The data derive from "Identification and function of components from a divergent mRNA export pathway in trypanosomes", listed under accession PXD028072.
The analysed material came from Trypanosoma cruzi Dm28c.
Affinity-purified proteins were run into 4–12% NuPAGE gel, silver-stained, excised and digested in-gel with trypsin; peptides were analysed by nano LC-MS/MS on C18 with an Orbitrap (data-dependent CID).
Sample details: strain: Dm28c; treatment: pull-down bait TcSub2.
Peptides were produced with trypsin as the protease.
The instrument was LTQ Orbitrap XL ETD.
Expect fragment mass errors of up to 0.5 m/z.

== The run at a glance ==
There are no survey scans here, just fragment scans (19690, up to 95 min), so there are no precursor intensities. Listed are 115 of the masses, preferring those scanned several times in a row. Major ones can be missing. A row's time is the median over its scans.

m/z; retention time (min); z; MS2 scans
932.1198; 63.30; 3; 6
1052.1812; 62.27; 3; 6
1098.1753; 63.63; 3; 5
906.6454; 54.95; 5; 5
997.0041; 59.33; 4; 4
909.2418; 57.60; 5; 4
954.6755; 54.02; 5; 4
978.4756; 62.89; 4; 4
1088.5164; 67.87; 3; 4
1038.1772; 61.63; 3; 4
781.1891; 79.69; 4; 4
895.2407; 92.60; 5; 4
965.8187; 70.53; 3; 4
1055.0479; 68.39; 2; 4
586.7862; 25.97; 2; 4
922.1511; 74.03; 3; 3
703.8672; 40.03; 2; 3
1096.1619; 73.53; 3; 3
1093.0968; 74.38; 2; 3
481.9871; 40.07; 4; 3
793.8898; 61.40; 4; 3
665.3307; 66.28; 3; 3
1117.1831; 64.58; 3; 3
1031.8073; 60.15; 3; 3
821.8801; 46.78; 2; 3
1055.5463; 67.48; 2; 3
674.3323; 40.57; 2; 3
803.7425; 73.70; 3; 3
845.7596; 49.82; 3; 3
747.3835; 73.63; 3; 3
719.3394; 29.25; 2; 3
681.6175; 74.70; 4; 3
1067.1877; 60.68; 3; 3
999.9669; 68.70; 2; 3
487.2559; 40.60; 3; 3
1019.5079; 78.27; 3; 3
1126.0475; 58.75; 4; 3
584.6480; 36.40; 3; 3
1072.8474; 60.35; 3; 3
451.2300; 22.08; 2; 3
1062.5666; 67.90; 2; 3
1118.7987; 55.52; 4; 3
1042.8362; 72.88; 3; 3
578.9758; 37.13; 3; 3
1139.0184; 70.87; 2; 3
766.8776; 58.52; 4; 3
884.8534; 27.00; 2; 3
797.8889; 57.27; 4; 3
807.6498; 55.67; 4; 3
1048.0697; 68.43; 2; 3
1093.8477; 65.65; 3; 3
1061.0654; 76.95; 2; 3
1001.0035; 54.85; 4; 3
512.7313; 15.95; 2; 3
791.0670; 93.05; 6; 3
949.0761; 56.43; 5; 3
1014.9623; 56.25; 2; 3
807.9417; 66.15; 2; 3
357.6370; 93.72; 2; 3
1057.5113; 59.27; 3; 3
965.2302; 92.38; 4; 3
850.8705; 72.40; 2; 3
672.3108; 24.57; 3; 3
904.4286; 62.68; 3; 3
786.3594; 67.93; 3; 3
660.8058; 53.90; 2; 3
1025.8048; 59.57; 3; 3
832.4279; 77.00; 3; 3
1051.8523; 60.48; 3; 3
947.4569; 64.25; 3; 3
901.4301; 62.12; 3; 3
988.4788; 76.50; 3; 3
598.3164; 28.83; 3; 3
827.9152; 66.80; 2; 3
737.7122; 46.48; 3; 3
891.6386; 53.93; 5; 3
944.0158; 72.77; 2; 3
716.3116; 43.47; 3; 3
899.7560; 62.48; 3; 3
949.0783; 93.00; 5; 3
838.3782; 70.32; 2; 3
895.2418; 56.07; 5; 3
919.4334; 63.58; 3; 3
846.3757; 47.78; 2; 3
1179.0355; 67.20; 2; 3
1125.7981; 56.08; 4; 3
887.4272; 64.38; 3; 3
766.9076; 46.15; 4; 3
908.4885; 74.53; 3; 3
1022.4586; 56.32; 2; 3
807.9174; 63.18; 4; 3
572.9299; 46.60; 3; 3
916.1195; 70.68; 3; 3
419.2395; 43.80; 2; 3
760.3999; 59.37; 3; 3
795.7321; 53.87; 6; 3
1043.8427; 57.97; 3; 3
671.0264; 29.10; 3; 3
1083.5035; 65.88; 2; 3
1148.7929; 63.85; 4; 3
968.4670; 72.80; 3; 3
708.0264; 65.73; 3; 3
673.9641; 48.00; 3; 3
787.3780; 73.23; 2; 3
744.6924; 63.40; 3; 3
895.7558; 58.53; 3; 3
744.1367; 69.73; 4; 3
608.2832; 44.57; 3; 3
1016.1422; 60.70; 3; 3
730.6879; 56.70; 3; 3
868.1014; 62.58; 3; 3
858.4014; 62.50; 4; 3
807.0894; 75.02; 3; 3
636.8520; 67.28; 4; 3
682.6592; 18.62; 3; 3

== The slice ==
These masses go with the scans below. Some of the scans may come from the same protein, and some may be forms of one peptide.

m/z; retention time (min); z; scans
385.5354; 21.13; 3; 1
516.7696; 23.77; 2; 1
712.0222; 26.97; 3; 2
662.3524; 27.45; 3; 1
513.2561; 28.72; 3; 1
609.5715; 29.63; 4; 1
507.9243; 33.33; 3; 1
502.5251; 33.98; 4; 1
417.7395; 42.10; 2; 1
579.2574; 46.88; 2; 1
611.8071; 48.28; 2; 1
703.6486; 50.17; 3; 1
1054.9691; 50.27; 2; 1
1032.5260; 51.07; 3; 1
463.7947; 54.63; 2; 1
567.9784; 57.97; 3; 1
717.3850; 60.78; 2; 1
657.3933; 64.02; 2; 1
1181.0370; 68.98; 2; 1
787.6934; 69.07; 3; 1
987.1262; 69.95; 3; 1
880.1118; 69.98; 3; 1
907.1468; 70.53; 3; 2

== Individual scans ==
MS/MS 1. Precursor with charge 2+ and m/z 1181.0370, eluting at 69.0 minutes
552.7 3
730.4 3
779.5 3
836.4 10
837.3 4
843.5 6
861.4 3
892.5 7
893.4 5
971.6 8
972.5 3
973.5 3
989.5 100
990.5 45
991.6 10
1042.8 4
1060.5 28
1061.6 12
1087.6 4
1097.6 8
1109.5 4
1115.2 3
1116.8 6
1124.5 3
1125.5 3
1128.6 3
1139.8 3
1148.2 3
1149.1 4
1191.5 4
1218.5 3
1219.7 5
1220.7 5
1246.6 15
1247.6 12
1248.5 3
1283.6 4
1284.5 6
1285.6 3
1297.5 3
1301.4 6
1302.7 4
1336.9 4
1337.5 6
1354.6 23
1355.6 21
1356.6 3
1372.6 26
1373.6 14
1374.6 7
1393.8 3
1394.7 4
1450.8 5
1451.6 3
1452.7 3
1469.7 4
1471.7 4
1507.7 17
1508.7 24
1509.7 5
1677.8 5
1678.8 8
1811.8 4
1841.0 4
Candidates:
- GGMGSMYGIGGFWAPPEDYQLK - 90%
Source protein: a variant or close relative of Present in the outer mitochondrial membrane proteome 22 (C3747_223g19, A0A2V2VX26)
Peak identities: b(9)-H2O = 836.4, y(7) = 892.5, y(8)-H2O = 971.6, y(8) = 989.5, y(8) isotope = 990.5, y(9) = 1060.5, y(9) isotope = 1061.6, y(10) = 1246.6, y(10) isotope = 1247.6, b(13)-H2O = 1283.6, b(13) = 1301.4, b(14)-H2O = 1354.6, b(14)-H2O isotope = 1355.6, b(14) = 1372.6, b(14) isotope = 1373.6, y(11) = 1393.8, y(12) = 1450.8, b(15) = 1469.7, y(13) = 1507.7, y(16) = 1841.0

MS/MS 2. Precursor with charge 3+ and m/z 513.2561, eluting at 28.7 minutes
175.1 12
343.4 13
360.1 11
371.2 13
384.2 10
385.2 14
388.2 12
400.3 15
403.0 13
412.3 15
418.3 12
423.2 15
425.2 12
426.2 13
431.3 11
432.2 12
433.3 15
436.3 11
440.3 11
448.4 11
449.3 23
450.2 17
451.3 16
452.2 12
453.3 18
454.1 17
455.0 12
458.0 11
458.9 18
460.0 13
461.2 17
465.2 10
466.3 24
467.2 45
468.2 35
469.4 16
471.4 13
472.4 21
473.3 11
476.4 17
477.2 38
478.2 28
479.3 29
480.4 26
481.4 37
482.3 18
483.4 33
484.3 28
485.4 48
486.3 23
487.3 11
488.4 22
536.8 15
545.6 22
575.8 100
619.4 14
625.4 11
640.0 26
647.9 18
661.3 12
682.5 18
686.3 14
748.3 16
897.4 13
Candidates:
- SSNVPM[+15.9949]HGPGGNVIR - 98%
Source protein: Present in the outer mitochondrial membrane proteome 22 (C3747_223g19, A0A2V2VX26)
Peak identities: y(1) or b(2) = 175.1, b(4)-NH3 = 371.2, b(7) 2+ or y(8) 2+ = 385.2, b(4) = 388.2, b(5)-H2O = 467.2, y(4)-H2O = 483.4, b(5) = 485.4, y(11) 2+ = 575.8, y(12) 2+ = 625.4, y(13) 2+ or b(14) 2+ = 682.5

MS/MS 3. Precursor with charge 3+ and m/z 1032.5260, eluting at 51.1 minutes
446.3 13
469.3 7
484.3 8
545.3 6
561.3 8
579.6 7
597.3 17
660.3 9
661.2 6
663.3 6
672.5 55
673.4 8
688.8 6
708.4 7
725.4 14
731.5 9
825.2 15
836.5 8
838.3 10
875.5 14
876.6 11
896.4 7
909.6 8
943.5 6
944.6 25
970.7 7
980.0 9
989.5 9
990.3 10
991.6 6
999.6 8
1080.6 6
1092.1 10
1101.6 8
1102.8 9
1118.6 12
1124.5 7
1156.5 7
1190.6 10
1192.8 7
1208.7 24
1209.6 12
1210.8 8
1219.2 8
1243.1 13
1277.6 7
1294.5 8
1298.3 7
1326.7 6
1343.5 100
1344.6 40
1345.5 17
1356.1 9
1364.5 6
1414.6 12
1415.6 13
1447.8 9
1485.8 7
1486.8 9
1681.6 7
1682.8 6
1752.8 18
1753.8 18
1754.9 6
Candidates:
- ELLQKPEEIQPAAYAAPQQDGSAVDSAIR - 99%
Source protein: Present in the outer mitochondrial membrane proteome 22 (C3747_223g19, A0A2V2VX26)
Peak identities: y(4) = 446.3, y(5) = 561.3, y(6) = 660.3, y(13) 2+ = 672.5, b(12) 2+ = 688.8, y(7) = 731.5, y(16) 2+ = 825.2, b(7) = 838.3, y(9) = 875.5, y(19) 2+ = 944.6, b(18) 2+ or y(28) 3+ = 989.5, y(10) = 990.3, y(20)-H2O 2+ = 999.6, b(9) = 1080.6, y(11) = 1118.6, b(10)-H2O = 1190.6, b(10) = 1208.7, b(10) isotope = 1209.6, a(11) = 1277.6, y(13)-NH3 = 1326.7, y(13) = 1343.5, y(13) isotope = 1344.6, y(14) = 1414.6, y(14) isotope = 1415.6, b(13) = 1447.8, y(15) = 1485.8, b(16) = 1752.8, b(16) isotope = 1753.8

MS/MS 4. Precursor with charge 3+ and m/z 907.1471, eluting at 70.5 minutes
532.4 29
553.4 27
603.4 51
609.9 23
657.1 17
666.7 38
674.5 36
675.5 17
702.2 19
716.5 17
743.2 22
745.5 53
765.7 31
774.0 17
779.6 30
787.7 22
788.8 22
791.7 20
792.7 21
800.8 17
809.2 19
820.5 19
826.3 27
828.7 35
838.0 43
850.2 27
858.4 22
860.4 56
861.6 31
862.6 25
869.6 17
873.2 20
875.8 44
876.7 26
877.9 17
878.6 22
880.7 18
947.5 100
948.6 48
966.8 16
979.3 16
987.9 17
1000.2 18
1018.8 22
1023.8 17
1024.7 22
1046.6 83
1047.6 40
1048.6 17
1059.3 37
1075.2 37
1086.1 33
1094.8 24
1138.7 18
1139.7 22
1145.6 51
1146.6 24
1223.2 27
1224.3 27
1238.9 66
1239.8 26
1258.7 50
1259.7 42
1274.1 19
Candidates:
- TAAPTELNDNIHALLVVSDAAASAVAGK - 99%
Source protein: Present in the outer mitochondrial membrane proteome 22 (C3747_223g19, A0A2V2VX26)
Peak identities: y(6) = 532.4, y(7) = 603.4, y(8) = 674.5, y(8) isotope = 675.5, y(9) = 745.5, y(10) = 860.4, y(10) isotope = 861.6, y(11) = 947.5, y(11) isotope = 948.6, y(21) 2+ = 1018.8, b(20) 2+ = 1023.8, y(12) = 1046.6, y(12) isotope = 1047.6, b(21) 2+ = 1059.3, y(22) 2+ = 1075.2, b(22) 2+ = 1094.8, y(23) 2+ = 1139.7, y(13) = 1145.6, y(13) isotope = 1146.6, b(25) 2+ = 1223.2, y(25) 2+ = 1238.9, y(14) or b(26) 2+ = 1258.7

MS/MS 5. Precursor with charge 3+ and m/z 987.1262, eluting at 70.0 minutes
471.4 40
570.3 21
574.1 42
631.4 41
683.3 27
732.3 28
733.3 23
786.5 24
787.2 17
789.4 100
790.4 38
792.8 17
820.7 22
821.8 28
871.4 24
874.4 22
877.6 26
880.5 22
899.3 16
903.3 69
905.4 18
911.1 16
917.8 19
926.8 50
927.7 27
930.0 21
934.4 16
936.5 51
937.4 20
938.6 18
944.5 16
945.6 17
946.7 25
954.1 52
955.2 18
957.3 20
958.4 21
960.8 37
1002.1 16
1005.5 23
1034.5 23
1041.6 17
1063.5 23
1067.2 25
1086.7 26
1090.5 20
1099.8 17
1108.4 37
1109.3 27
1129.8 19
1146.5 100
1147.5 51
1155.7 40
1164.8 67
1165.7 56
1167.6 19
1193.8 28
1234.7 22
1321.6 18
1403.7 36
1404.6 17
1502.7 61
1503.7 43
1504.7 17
Candidates:
- DLQTDGADYEPISYASSPLFGPC[+57.0215]ISGAK - 90%
Source protein: Present in the outer mitochondrial membrane proteome 22 (C3747_223g19, A0A2V2VX26)
Peak identities: y(11) 2+ = 574.1, b(7)-H2O = 683.3, y(7) = 732.3, y(8) = 789.4, y(8) isotope = 790.4, y(16) 2+ = 821.8, y(18) 2+ = 926.8, y(9) = 936.5, y(9) isotope = 937.4, y(20)-H2O 2+ = 1063.5, b(10)-H2O = 1090.5, b(10) = 1108.4, b(10) isotope = 1109.3, y(11) = 1146.5, y(11) isotope = 1147.5

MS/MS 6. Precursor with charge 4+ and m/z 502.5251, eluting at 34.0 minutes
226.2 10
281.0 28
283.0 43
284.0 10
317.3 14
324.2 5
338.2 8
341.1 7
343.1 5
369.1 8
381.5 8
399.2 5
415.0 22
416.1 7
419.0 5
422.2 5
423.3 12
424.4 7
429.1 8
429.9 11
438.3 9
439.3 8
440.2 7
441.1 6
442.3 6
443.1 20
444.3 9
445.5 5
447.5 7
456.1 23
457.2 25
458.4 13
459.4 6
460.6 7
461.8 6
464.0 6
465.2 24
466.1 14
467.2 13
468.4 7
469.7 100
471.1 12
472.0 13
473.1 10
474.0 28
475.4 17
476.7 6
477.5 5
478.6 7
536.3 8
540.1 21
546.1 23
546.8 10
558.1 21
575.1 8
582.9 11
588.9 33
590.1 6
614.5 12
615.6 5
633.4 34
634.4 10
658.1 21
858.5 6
Candidates:
- DQKPSHSLNAAPKPIFTR - 99%
Source protein: Present in the outer mitochondrial membrane proteome 22 (C3747_223g19, A0A2V2VX26)
Peak identities: b(2)-H2O or b(4)-H2O 2+ = 226.2, y(5) 2+ = 317.3, y(3) = 423.3, y(7) 2+ = 429.9, y(4) = 536.3, b(10) 2+ or y(15)-H2O 3+ = 540.1, y(10) 2+ = 558.1, y(16) 3+ = 588.9, y(11) 2+ = 614.5, y(5) = 633.4, y(5) isotope = 634.4, y(12) 2+ = 658.1, y(7) = 858.5

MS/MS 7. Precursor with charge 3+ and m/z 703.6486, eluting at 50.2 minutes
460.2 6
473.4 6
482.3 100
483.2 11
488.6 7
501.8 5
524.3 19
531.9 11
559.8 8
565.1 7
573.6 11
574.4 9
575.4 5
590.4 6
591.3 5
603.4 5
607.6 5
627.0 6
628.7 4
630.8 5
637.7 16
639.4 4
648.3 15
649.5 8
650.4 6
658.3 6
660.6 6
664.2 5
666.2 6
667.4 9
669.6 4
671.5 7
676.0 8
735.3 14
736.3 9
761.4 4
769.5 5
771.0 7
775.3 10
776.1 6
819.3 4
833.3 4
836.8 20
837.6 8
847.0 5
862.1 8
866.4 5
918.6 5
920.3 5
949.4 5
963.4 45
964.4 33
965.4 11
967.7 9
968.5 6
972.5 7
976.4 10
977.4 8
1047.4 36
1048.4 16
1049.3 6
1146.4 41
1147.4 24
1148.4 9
Candidates:
- GAGPYGGMGGNGAVPMSGMEGVR - 90%
Source protein: a variant or close relative of Present in the outer mitochondrial membrane proteome 22 (C3747_223g19, A0A2V2VX26)
Peak identities: y(9) 2+ = 482.3, b(13) 2+ = 524.3, y(10) 2+ = 531.9, b(14) 2+ = 573.6, y(6) = 648.3, y(7) = 735.3, y(16) 2+ = 775.3, y(8) = 866.4, y(9) = 963.4, y(9) isotope = 964.4, b(22) 2+ = 967.7, b(12) = 976.4, b(12) isotope = 977.4, b(13) = 1047.4, b(13) isotope = 1048.4, b(14) = 1146.4, b(14) isotope = 1147.4

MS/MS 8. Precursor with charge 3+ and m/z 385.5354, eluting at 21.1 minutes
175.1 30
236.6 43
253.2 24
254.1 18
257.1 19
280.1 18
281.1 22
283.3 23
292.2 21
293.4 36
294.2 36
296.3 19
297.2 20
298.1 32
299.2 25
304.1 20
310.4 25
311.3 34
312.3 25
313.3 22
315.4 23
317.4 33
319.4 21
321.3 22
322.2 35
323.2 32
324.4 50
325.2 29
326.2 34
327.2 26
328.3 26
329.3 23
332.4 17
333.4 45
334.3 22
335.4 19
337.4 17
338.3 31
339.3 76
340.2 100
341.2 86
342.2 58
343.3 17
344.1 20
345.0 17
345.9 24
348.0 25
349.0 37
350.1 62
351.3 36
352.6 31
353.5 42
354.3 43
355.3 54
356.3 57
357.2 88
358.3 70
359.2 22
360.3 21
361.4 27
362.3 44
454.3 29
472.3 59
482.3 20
Candidates:
- SVHGTSNPTVR - 95%
Source protein: Present in the outer mitochondrial membrane proteome 22 (C3747_223g19, A0A2V2VX26)
Peak identities: y(1) = 175.1, y(6) 2+ = 337.4, y(4) = 472.3, b(5) = 482.3

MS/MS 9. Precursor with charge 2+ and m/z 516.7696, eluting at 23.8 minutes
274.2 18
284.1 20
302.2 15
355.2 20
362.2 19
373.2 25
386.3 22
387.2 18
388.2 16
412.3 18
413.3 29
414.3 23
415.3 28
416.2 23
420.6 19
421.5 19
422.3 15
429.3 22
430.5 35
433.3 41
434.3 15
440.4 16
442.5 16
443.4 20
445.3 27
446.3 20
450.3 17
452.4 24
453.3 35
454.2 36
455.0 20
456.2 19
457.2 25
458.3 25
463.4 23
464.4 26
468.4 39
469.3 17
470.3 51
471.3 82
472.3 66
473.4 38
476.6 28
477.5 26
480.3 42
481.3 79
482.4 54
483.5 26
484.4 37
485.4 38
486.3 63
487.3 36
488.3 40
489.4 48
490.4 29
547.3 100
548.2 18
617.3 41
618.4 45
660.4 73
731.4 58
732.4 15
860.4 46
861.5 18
Candidates:
- ATEALNAQSK - 99%
Source protein: Present in the outer mitochondrial membrane proteome 22 (C3747_223g19, A0A2V2VX26)
Peak identities: a(3) or y(5) 2+ = 274.2, b(3)-H2O = 284.1, b(3) = 302.2, b(4)-H2O = 355.2, y(3) = 362.2, b(4) = 373.2, y(4)-H2O = 415.3, y(4) = 433.3, y(4) isotope = 434.3, y(9) 2+ = 481.3, b(5) = 486.3, y(5) = 547.3, y(5) isotope = 548.2, y(6) = 660.4, y(7) = 731.4, y(7) isotope = 732.4, y(8) = 860.4, y(8) isotope = 861.5

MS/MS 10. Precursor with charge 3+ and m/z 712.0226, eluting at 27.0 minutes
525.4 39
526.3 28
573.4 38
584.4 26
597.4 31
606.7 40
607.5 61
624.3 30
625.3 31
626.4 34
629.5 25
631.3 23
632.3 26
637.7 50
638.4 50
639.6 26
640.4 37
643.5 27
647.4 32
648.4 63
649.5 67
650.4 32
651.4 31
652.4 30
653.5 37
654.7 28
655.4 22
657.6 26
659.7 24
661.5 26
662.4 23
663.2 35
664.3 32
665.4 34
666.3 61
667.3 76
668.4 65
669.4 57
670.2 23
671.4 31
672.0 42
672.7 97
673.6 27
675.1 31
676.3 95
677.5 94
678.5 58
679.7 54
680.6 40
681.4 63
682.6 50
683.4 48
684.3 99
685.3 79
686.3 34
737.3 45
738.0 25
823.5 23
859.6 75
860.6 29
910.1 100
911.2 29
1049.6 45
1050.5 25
Candidates:
- ESVTDEAKPKPESASTAATSK - 90%
Source protein: Present in the outer mitochondrial membrane proteome 22 (C3747_223g19, A0A2V2VX26)
Peak identities: y(11) 2+ = 525.4, y(7) = 665.4, y(9) = 823.5, y(17) 2+ = 859.6, y(18) 2+ = 910.1, y(11) = 1049.6, y(11) isotope = 1050.5

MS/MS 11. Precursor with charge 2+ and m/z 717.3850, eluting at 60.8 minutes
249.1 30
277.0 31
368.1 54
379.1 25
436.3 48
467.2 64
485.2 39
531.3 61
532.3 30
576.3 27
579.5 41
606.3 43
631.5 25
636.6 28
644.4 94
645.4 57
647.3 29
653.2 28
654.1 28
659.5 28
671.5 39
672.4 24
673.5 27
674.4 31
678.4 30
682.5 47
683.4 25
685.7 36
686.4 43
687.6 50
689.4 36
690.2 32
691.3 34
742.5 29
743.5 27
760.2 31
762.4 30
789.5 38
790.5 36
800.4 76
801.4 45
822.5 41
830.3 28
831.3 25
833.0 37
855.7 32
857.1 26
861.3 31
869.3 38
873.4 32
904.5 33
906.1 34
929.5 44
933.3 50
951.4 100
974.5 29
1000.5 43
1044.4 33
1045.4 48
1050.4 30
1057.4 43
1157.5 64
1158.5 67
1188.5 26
Candidates:
- YILDEGVLNEIR - 99%
Source protein: Putative retrotransposon hot spot (RHS) protein (C4B63_61g152, A0A2V2UYR8)
Peak identities: a(2) = 249.1, b(2) = 277.0, y(4) = 531.3, y(10) 2+ = 579.5, y(5) = 644.4, b(6) = 691.3, y(7) = 800.4, y(7) isotope = 801.4, y(8) = 929.5, y(9) = 1044.4, y(10) = 1157.5

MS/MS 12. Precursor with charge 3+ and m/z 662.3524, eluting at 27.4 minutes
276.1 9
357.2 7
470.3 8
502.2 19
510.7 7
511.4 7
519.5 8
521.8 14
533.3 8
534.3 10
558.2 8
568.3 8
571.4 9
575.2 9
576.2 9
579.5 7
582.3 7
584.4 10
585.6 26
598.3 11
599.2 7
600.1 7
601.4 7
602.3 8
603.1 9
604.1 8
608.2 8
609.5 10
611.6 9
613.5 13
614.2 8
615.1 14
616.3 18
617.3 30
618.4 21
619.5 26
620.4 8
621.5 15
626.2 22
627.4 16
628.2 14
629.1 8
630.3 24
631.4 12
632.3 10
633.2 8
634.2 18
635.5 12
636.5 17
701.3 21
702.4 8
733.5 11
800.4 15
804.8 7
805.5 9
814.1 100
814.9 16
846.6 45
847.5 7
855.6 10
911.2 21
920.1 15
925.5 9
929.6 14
Candidates:
- ETKPEETKLEVAKPEEK - 99%
Source protein: a variant or close relative of Present in the outer mitochondrial membrane proteome 22 (C3747_223g19, A0A2V2VX26)
Peak identities: y(2) = 276.1, y(4) = 502.2, y(13) 3+ = 510.7, y(9) 2+ = 521.8, b(5)-NH3 = 568.3, b(10)-H2O 2+ = 584.4, y(5) = 630.3, y(5) isotope = 631.4, y(11) 2+ = 636.5, y(6) = 701.3, y(6) isotope = 702.4, b(13)-H2O 2+ = 733.5, y(7) = 800.4, y(14) 2+ = 814.1, b(15)-H2O 2+ = 846.6, b(15) 2+ = 855.6, y(8) = 929.6

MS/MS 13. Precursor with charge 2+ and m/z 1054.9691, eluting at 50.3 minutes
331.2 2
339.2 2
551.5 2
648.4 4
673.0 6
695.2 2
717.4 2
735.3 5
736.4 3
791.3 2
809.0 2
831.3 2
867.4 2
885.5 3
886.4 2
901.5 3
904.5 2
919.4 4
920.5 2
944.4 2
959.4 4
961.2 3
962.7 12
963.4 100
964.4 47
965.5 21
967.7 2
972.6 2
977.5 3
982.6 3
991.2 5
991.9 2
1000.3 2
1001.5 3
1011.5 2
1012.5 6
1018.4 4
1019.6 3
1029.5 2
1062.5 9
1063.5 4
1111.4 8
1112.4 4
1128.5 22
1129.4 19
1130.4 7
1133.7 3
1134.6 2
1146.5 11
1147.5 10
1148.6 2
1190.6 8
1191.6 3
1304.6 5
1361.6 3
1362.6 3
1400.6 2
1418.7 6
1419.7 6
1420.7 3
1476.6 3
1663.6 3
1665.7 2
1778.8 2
The same neutral mass as scan 7, in a different charge state and at about the same time. Recurring here: scan 7's b(14), y(6), y(7) and y(9).
Candidates:
- GAGPYGGMGGNGAVPMSGMEGVR - 99%
Source protein: a variant or close relative of Present in the outer mitochondrial membrane proteome 22 (C3747_223g19, A0A2V2VX26)
Peak identities: y(3) = 331.2, y(6) = 648.4, y(7)-H2O = 717.4, y(7) = 735.3, y(7) isotope = 736.4, b(11)-H2O = 901.5, b(11) = 919.4, b(11) isotope = 920.5, b(12)-NH3 = 959.4, y(20) 2+ = 962.7, y(9) = 963.4, y(9) isotope = 964.4, y(21) 2+ = 991.2, b(13)-H2O = 1029.5, y(10) = 1062.5, y(10) isotope = 1063.5, b(14)-H2O = 1128.5, b(14)-H2O isotope = 1129.4, y(11) = 1133.7, y(11) isotope = 1134.6, b(14) = 1146.5, b(14) isotope = 1147.5, y(12) = 1190.6, y(12) isotope = 1191.6, y(13) = 1304.6, y(14) = 1361.6, y(14) isotope = 1362.6, y(15) = 1418.7, b(20) = 1778.8

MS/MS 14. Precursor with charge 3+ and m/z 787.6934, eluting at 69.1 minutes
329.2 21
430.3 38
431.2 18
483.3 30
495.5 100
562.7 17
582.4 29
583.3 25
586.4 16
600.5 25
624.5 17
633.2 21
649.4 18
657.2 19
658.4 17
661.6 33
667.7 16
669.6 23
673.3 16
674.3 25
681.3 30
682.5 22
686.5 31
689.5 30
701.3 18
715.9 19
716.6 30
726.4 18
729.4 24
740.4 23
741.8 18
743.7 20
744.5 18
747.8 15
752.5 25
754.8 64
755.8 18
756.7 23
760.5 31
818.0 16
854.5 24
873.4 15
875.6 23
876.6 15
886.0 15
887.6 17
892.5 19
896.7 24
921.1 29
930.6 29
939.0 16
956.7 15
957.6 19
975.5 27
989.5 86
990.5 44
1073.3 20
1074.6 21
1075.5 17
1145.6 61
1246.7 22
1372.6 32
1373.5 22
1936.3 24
The same neutral mass as scan 1, at another charge and at about the same time. The peaks in common include scan 1's b(14), y(7), y(8) and y(10).
Candidates:
- GGMGSMYGIGGFWAPPEDYQLK - 60%
Source protein: a variant or close relative of Present in the outer mitochondrial membrane proteome 22 (C3747_223g19, A0A2V2VX26), if the peptide is right
Peak identities: y(8) 2+ = 495.5, y(5)-NH3 = 649.4, b(14) 2+ = 686.5, y(13) 2+ = 754.8, b(9) = 854.5, y(7) = 892.5, y(16) 2+ = 921.1, y(8) = 989.5, y(8) isotope = 990.5, y(10) = 1246.7, b(14) = 1372.6, b(14) isotope = 1373.5

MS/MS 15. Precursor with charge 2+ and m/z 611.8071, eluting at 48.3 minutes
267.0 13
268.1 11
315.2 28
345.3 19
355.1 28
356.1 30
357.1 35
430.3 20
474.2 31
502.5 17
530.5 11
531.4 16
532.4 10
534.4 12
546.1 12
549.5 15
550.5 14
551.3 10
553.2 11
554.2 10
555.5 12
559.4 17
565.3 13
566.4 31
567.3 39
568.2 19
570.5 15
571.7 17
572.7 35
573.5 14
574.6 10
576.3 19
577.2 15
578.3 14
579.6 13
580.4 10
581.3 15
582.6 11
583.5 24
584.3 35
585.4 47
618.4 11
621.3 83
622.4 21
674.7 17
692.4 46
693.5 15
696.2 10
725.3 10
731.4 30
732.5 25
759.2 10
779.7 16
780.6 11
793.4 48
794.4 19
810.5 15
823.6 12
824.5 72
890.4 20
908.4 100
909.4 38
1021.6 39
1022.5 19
Candidates:
- NSLDTAFEVAR - 99%
Source protein: Putative retrotransposon hot spot (RHS) protein (C4B63_61g152, A0A2V2UYR8)
Peak identities: b(3) = 315.2, y(3) = 345.3, b(4) = 430.3, y(4) = 474.2, b(5) = 531.4, b(6)-H2O = 584.3, y(5) = 621.3, y(5) isotope = 622.4, y(6) = 692.4, y(6) isotope = 693.5, b(7)-H2O = 731.4, y(7) = 793.4, y(7) isotope = 794.4, y(8)-H2O = 890.4, y(8) = 908.4, y(8) isotope = 909.4, y(9) = 1021.6, y(9) isotope = 1022.5

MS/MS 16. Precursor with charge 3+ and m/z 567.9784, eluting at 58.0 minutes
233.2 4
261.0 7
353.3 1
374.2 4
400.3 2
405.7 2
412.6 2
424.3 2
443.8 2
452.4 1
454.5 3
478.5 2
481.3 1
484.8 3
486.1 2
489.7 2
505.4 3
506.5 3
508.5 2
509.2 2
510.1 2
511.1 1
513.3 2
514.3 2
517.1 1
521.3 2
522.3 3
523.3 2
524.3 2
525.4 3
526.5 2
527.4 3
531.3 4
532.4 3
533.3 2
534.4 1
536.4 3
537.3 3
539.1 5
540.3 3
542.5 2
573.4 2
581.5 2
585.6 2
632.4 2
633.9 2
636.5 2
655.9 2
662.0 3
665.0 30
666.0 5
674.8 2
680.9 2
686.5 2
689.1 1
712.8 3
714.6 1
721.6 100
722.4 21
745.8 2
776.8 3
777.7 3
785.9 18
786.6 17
Candidates:
- MELGNSAAELLANLKK - 99%
Source protein: Present in the outer mitochondrial membrane proteome 22 (C3747_223g19, A0A2V2VX26)
Peak identities: a(2) = 233.2, b(2) = 261.0, b(3) = 374.2, y(13) 2+ = 665.0, y(6) = 686.5, y(14) 2+ = 721.6, y(15) 2+ = 785.9

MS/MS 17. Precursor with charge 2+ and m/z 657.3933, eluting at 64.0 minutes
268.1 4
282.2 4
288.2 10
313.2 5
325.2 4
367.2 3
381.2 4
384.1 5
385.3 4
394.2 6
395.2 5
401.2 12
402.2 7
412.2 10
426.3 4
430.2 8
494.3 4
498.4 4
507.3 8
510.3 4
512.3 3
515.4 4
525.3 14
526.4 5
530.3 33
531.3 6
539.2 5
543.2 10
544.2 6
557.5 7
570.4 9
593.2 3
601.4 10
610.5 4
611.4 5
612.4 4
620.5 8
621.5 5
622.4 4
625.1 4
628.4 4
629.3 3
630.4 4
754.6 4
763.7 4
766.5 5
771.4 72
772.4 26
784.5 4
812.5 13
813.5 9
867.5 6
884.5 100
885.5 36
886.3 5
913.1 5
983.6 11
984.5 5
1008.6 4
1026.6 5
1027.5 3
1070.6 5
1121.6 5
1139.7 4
Candidates:
- VGSSVLLQELLR - 99%
Source protein: Present in the outer mitochondrial membrane proteome 22 (C3747_223g19, A0A2V2VX26)
Peak identities: y(2) = 288.2, b(4)-H2O = 313.2, y(3) = 401.2, b(5)-H2O = 412.2, b(5) = 430.2, y(4)-H2O = 512.3, b(6)-H2O = 525.3, b(6)-H2O isotope = 526.4, y(4) = 530.3, y(4) isotope = 531.3, b(6) = 543.2, y(10)-H2O 2+ = 570.4, a(7) = 628.4, b(8)-H2O = 766.5, y(6) = 771.4, y(6) isotope = 772.4, b(8) = 784.5, y(7)-NH3 = 867.5, y(7) = 884.5, y(7) isotope = 885.5, y(8) = 983.6, y(8) isotope = 984.5, b(10)-H2O = 1008.6, b(10) = 1026.6, b(10) isotope = 1027.5, y(9) = 1070.6, b(11)-H2O = 1121.6

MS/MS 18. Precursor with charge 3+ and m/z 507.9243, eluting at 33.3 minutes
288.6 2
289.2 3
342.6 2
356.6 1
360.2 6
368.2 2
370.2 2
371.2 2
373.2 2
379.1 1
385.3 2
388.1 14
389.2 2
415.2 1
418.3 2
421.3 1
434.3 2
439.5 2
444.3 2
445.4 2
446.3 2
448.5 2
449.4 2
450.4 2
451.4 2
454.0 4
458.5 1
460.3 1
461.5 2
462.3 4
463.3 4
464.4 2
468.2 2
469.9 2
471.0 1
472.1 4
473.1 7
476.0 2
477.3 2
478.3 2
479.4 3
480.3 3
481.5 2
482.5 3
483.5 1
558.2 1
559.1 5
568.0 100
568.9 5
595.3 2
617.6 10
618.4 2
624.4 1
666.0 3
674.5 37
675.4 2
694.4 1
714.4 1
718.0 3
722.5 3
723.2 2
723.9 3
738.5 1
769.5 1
Compared with scan 2, the neutral mass is about 16.00 Da lighter. The peaks in common include scan 2's b(4). Moved by the same mass, divided by the ion's charge: that scan's y(11) 2+ to 568.0, y(12) 2+ to 617.6.
Candidates:
- SSNVPMHGPGGNVIR - 99%
Source protein: Present in the outer mitochondrial membrane proteome 22 (C3747_223g19, A0A2V2VX26)
Peak identities: b(3) = 289.2, b(4) = 388.1, b(4) isotope = 389.2, y(11) 2+ = 568.0, y(12) 2+ = 617.6, y(13) 2+ or b(14) 2+ = 674.5, y(14) 2+ = 718.0

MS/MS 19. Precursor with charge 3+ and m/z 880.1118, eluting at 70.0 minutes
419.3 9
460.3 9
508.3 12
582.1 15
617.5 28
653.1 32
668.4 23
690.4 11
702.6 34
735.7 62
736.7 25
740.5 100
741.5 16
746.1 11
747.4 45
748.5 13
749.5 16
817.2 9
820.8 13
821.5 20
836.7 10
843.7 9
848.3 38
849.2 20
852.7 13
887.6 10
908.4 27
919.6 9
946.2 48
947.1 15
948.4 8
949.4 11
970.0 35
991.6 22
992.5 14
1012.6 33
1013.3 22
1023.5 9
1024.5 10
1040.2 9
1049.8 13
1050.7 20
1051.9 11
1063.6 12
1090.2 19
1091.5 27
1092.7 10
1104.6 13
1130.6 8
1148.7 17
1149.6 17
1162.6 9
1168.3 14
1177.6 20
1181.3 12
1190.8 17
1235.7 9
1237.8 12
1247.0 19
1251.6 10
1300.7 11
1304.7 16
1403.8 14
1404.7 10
Candidates:
- DAVGGNSYSLVVAAVSGGDATGETSILK - 90%
Source protein: Present in the outer mitochondrial membrane proteome 22 (C3747_223g19, A0A2V2VX26)
Peak identities: y(4) = 460.3, b(14) 2+ = 653.1, y(6) = 690.4, b(15) 2+ = 702.6, b(16) 2+ = 746.1, y(7) = 747.4, y(7) isotope = 748.5, y(8) = 848.3, y(8) isotope = 849.2, y(9) = 919.6, b(24) 2+ = 1090.2, y(11) = 1091.5, y(11) isotope = 1092.7, y(12)-H2O = 1130.6, y(12) or y(24) 2+ = 1148.7, b(12) = 1162.6, y(25) 2+ = 1177.6, y(13) = 1235.7, b(27)-H2O 2+ = 1237.8, b(14) = 1304.7, b(15) = 1403.8, b(15) isotope = 1404.7

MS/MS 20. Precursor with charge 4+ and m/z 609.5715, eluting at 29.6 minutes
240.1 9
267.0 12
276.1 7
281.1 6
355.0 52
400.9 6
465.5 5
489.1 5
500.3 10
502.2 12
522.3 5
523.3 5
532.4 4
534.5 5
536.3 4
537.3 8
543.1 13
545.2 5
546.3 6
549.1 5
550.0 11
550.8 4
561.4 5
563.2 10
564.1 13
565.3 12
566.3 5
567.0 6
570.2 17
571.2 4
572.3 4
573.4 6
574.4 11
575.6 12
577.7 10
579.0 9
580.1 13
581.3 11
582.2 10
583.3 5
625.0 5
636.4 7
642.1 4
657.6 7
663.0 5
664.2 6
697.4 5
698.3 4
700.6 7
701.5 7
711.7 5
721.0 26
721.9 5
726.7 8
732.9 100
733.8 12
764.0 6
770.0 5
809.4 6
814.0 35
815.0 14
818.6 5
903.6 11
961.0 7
Candidates:
- [-17.0265]-QKPENTKPEETKLEVAKPEEK - 99%
Source protein: a variant or close relative of Present in the outer mitochondrial membrane proteome 22 (C3747_223g19, A0A2V2VX26)
Peak identities: b(2) = 240.1, y(2) = 276.1, y(4) = 502.2, y(14) 3+ = 543.1, b(5)-NH3 = 563.2, b(15) 3+ = 579.0, b(5) = 580.1, y(11) 2+ = 636.4, b(6)-NH3 = 664.2, b(12) 2+ = 697.4, b(19) 3+ = 721.0, y(19) 3+ = 732.9, y(14) 2+ = 814.0, b(14) 2+ = 818.6, b(16) 2+ = 903.6

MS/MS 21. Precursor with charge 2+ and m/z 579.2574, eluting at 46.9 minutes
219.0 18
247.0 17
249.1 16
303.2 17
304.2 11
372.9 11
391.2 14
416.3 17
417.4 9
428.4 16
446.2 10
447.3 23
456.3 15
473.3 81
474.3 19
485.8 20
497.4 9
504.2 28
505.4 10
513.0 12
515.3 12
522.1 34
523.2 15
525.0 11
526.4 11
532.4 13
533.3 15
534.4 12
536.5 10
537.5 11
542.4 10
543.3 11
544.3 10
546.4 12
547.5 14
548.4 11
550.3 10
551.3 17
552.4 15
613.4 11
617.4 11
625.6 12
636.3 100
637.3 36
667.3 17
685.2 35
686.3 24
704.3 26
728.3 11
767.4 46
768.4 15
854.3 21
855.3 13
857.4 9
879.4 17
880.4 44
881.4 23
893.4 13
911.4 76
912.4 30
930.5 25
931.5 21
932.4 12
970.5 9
Candidates:
- DMGSMYGLQR - 99%
Source protein: Present in the outer mitochondrial membrane proteome 22 (C3747_223g19, A0A2V2VX26)
Peak identities: a(2) = 219.0, b(2) = 247.0, y(2) = 303.2, b(4) = 391.2, y(3) = 416.3, y(4)-NH3 or y(8) 2+ = 456.3, y(4) = 473.3, y(4) isotope = 474.3, b(5)-H2O = 504.2, b(5)-H2O isotope = 505.4, b(5) = 522.1, b(5) isotope = 523.2, y(5) = 636.3, y(5) isotope = 637.3, b(6) = 685.2, y(6) = 767.4, y(6) isotope = 768.4, y(7) = 854.3, y(8)-H2O = 893.4, y(8) = 911.4, y(8) isotope = 912.4

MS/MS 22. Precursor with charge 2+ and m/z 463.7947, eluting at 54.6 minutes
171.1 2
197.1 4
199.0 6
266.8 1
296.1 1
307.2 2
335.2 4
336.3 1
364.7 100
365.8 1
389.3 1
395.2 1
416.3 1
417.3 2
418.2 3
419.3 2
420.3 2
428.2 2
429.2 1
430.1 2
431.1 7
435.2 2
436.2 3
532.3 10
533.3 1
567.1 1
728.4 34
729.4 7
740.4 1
Candidates:
- VVPVPLFR - 70%
Source protein: Present in the outer mitochondrial membrane proteome 22 (C3747_223g19, A0A2V2VX26), if the peptide is right
Peak identities: a(2) = 171.1, b(2) = 199.0, y(6) 2+ = 364.7, b(4) = 395.2, y(3)-NH3 = 418.2, y(3) = 435.2, y(4) = 532.3, y(4) isotope = 533.3, y(6) = 728.4, y(6) isotope = 729.4

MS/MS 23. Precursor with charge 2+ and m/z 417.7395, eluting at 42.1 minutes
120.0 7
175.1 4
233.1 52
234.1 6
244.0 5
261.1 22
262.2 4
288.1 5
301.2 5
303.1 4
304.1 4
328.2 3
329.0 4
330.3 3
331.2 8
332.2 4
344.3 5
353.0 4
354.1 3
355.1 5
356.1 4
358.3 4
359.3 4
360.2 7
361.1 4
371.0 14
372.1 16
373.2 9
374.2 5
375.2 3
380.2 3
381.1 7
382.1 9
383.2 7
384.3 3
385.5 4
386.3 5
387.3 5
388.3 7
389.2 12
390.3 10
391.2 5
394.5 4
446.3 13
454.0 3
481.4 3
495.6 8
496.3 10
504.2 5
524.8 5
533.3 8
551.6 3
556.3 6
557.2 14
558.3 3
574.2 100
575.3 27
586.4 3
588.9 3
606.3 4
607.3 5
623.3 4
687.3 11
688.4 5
Candidates:
- FLQDALK - 99%
Source protein: Present in the outer mitochondrial membrane proteome 22 (C3747_223g19, A0A2V2VX26)
Peak identities: a(2) = 233.1, b(2) = 261.1, y(3) = 331.2, b(3)-NH3 = 372.1, b(3) = 389.2, y(4) = 446.3, b(4) = 504.2, y(5)-H2O = 556.3, b(5)-H2O or y(5)-NH3 = 557.2, y(5) = 574.2, b(5) = 575.3, y(6) = 687.3

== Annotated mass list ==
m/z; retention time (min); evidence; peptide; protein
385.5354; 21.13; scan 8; SVHGTSNPTVR; Present in the outer mitochondrial membrane proteome 22 (A0A2V2VX26)
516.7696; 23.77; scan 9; ATEALNAQSK; Present in the outer mitochondrial membrane proteome 22 (A0A2V2VX26)
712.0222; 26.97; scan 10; ESVTDEAKPKPESASTAATSK; Present in the outer mitochondrial membrane proteome 22 (A0A2V2VX26)
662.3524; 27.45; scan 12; ETKPEETKLEVAKPEEK; a variant or close relative of Present in the outer mitochondrial membrane proteome 22 (A0A2V2VX26)
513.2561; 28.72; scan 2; SSNVPM[+15.9949]HGPGGNVIR; Present in the outer mitochondrial membrane proteome 22 (A0A2V2VX26)
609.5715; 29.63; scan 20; [-17.0265]-QKPENTKPEETKLEVAKPEEK; a variant or close relative of Present in the outer mitochondrial membrane proteome 22 (A0A2V2VX26)
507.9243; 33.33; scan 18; SSNVPMHGPGGNVIR; Present in the outer mitochondrial membrane proteome 22 (A0A2V2VX26)
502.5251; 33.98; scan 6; DQKPSHSLNAAPKPIFTR; Present in the outer mitochondrial membrane proteome 22 (A0A2V2VX26)
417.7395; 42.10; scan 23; FLQDALK; Present in the outer mitochondrial membrane proteome 22 (A0A2V2VX26)
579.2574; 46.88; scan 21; DMGSMYGLQR; Present in the outer mitochondrial membrane proteome 22 (A0A2V2VX26)
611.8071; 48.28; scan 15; NSLDTAFEVAR; Putative retrotransposon hot spot (RHS) protein (A0A2V2UYR8)
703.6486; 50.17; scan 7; GAGPYGGMGGNGAVPMSGMEGVR; a variant or close relative of Present in the outer mitochondrial membrane proteome 22 (A0A2V2VX26)
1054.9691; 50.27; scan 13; GAGPYGGMGGNGAVPMSGMEGVR; a variant or close relative of Present in the outer mitochondrial membrane proteome 22 (A0A2V2VX26)
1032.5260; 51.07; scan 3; ELLQKPEEIQPAAYAAPQQDGSAVDSAIR; Present in the outer mitochondrial membrane proteome 22 (A0A2V2VX26)
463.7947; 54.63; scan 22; VVPVPLFR (uncertain); Present in the outer mitochondrial membrane proteome 22 (A0A2V2VX26), if the peptide is right
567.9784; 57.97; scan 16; MELGNSAAELLANLKK; Present in the outer mitochondrial membrane proteome 22 (A0A2V2VX26)
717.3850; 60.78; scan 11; YILDEGVLNEIR; Putative retrotransposon hot spot (RHS) protein (A0A2V2UYR8)
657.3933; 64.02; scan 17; VGSSVLLQELLR; Present in the outer mitochondrial membrane proteome 22 (A0A2V2VX26)
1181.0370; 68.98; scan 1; GGMGSMYGIGGFWAPPEDYQLK; a variant or close relative of Present in the outer mitochondrial membrane proteome 22 (A0A2V2VX26)
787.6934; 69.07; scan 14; GGMGSMYGIGGFWAPPEDYQLK (uncertain); a variant or close relative of Present in the outer mitochondrial membrane proteome 22 (A0A2V2VX26), if the peptide is right
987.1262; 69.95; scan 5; DLQTDGADYEPISYASSPLFGPC[+57.0215]ISGAK; Present in the outer mitochondrial membrane proteome 22 (A0A2V2VX26)
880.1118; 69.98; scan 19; DAVGGNSYSLVVAAVSGGDATGETSILK; Present in the outer mitochondrial membrane proteome 22 (A0A2V2VX26)
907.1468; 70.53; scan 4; TAAPTELNDNIHALLVVSDAAASAVAGK; Present in the outer mitochondrial membrane proteome 22 (A0A2V2VX26)

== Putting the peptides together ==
- Scans 1, 2, 3, 4, 5, 6, 7, 8, 9, 10, 12, 13, 16, 17, 18, 19, 20, 21 and 23: 17 peptides of Present in the outer mitochondrial membrane proteome 22 (C3747_223g19, A0A2V2VX26) or of its close relatives. Scans 14 and 22 may belong here too.
- Scans 11 and 15: 2 peptides of Putative retrotransposon hot spot (RHS) protein (C4B63_61g152, A0A2V2UYR8). These scans cover residues 268-279 and 477-487 of its 1087 residues.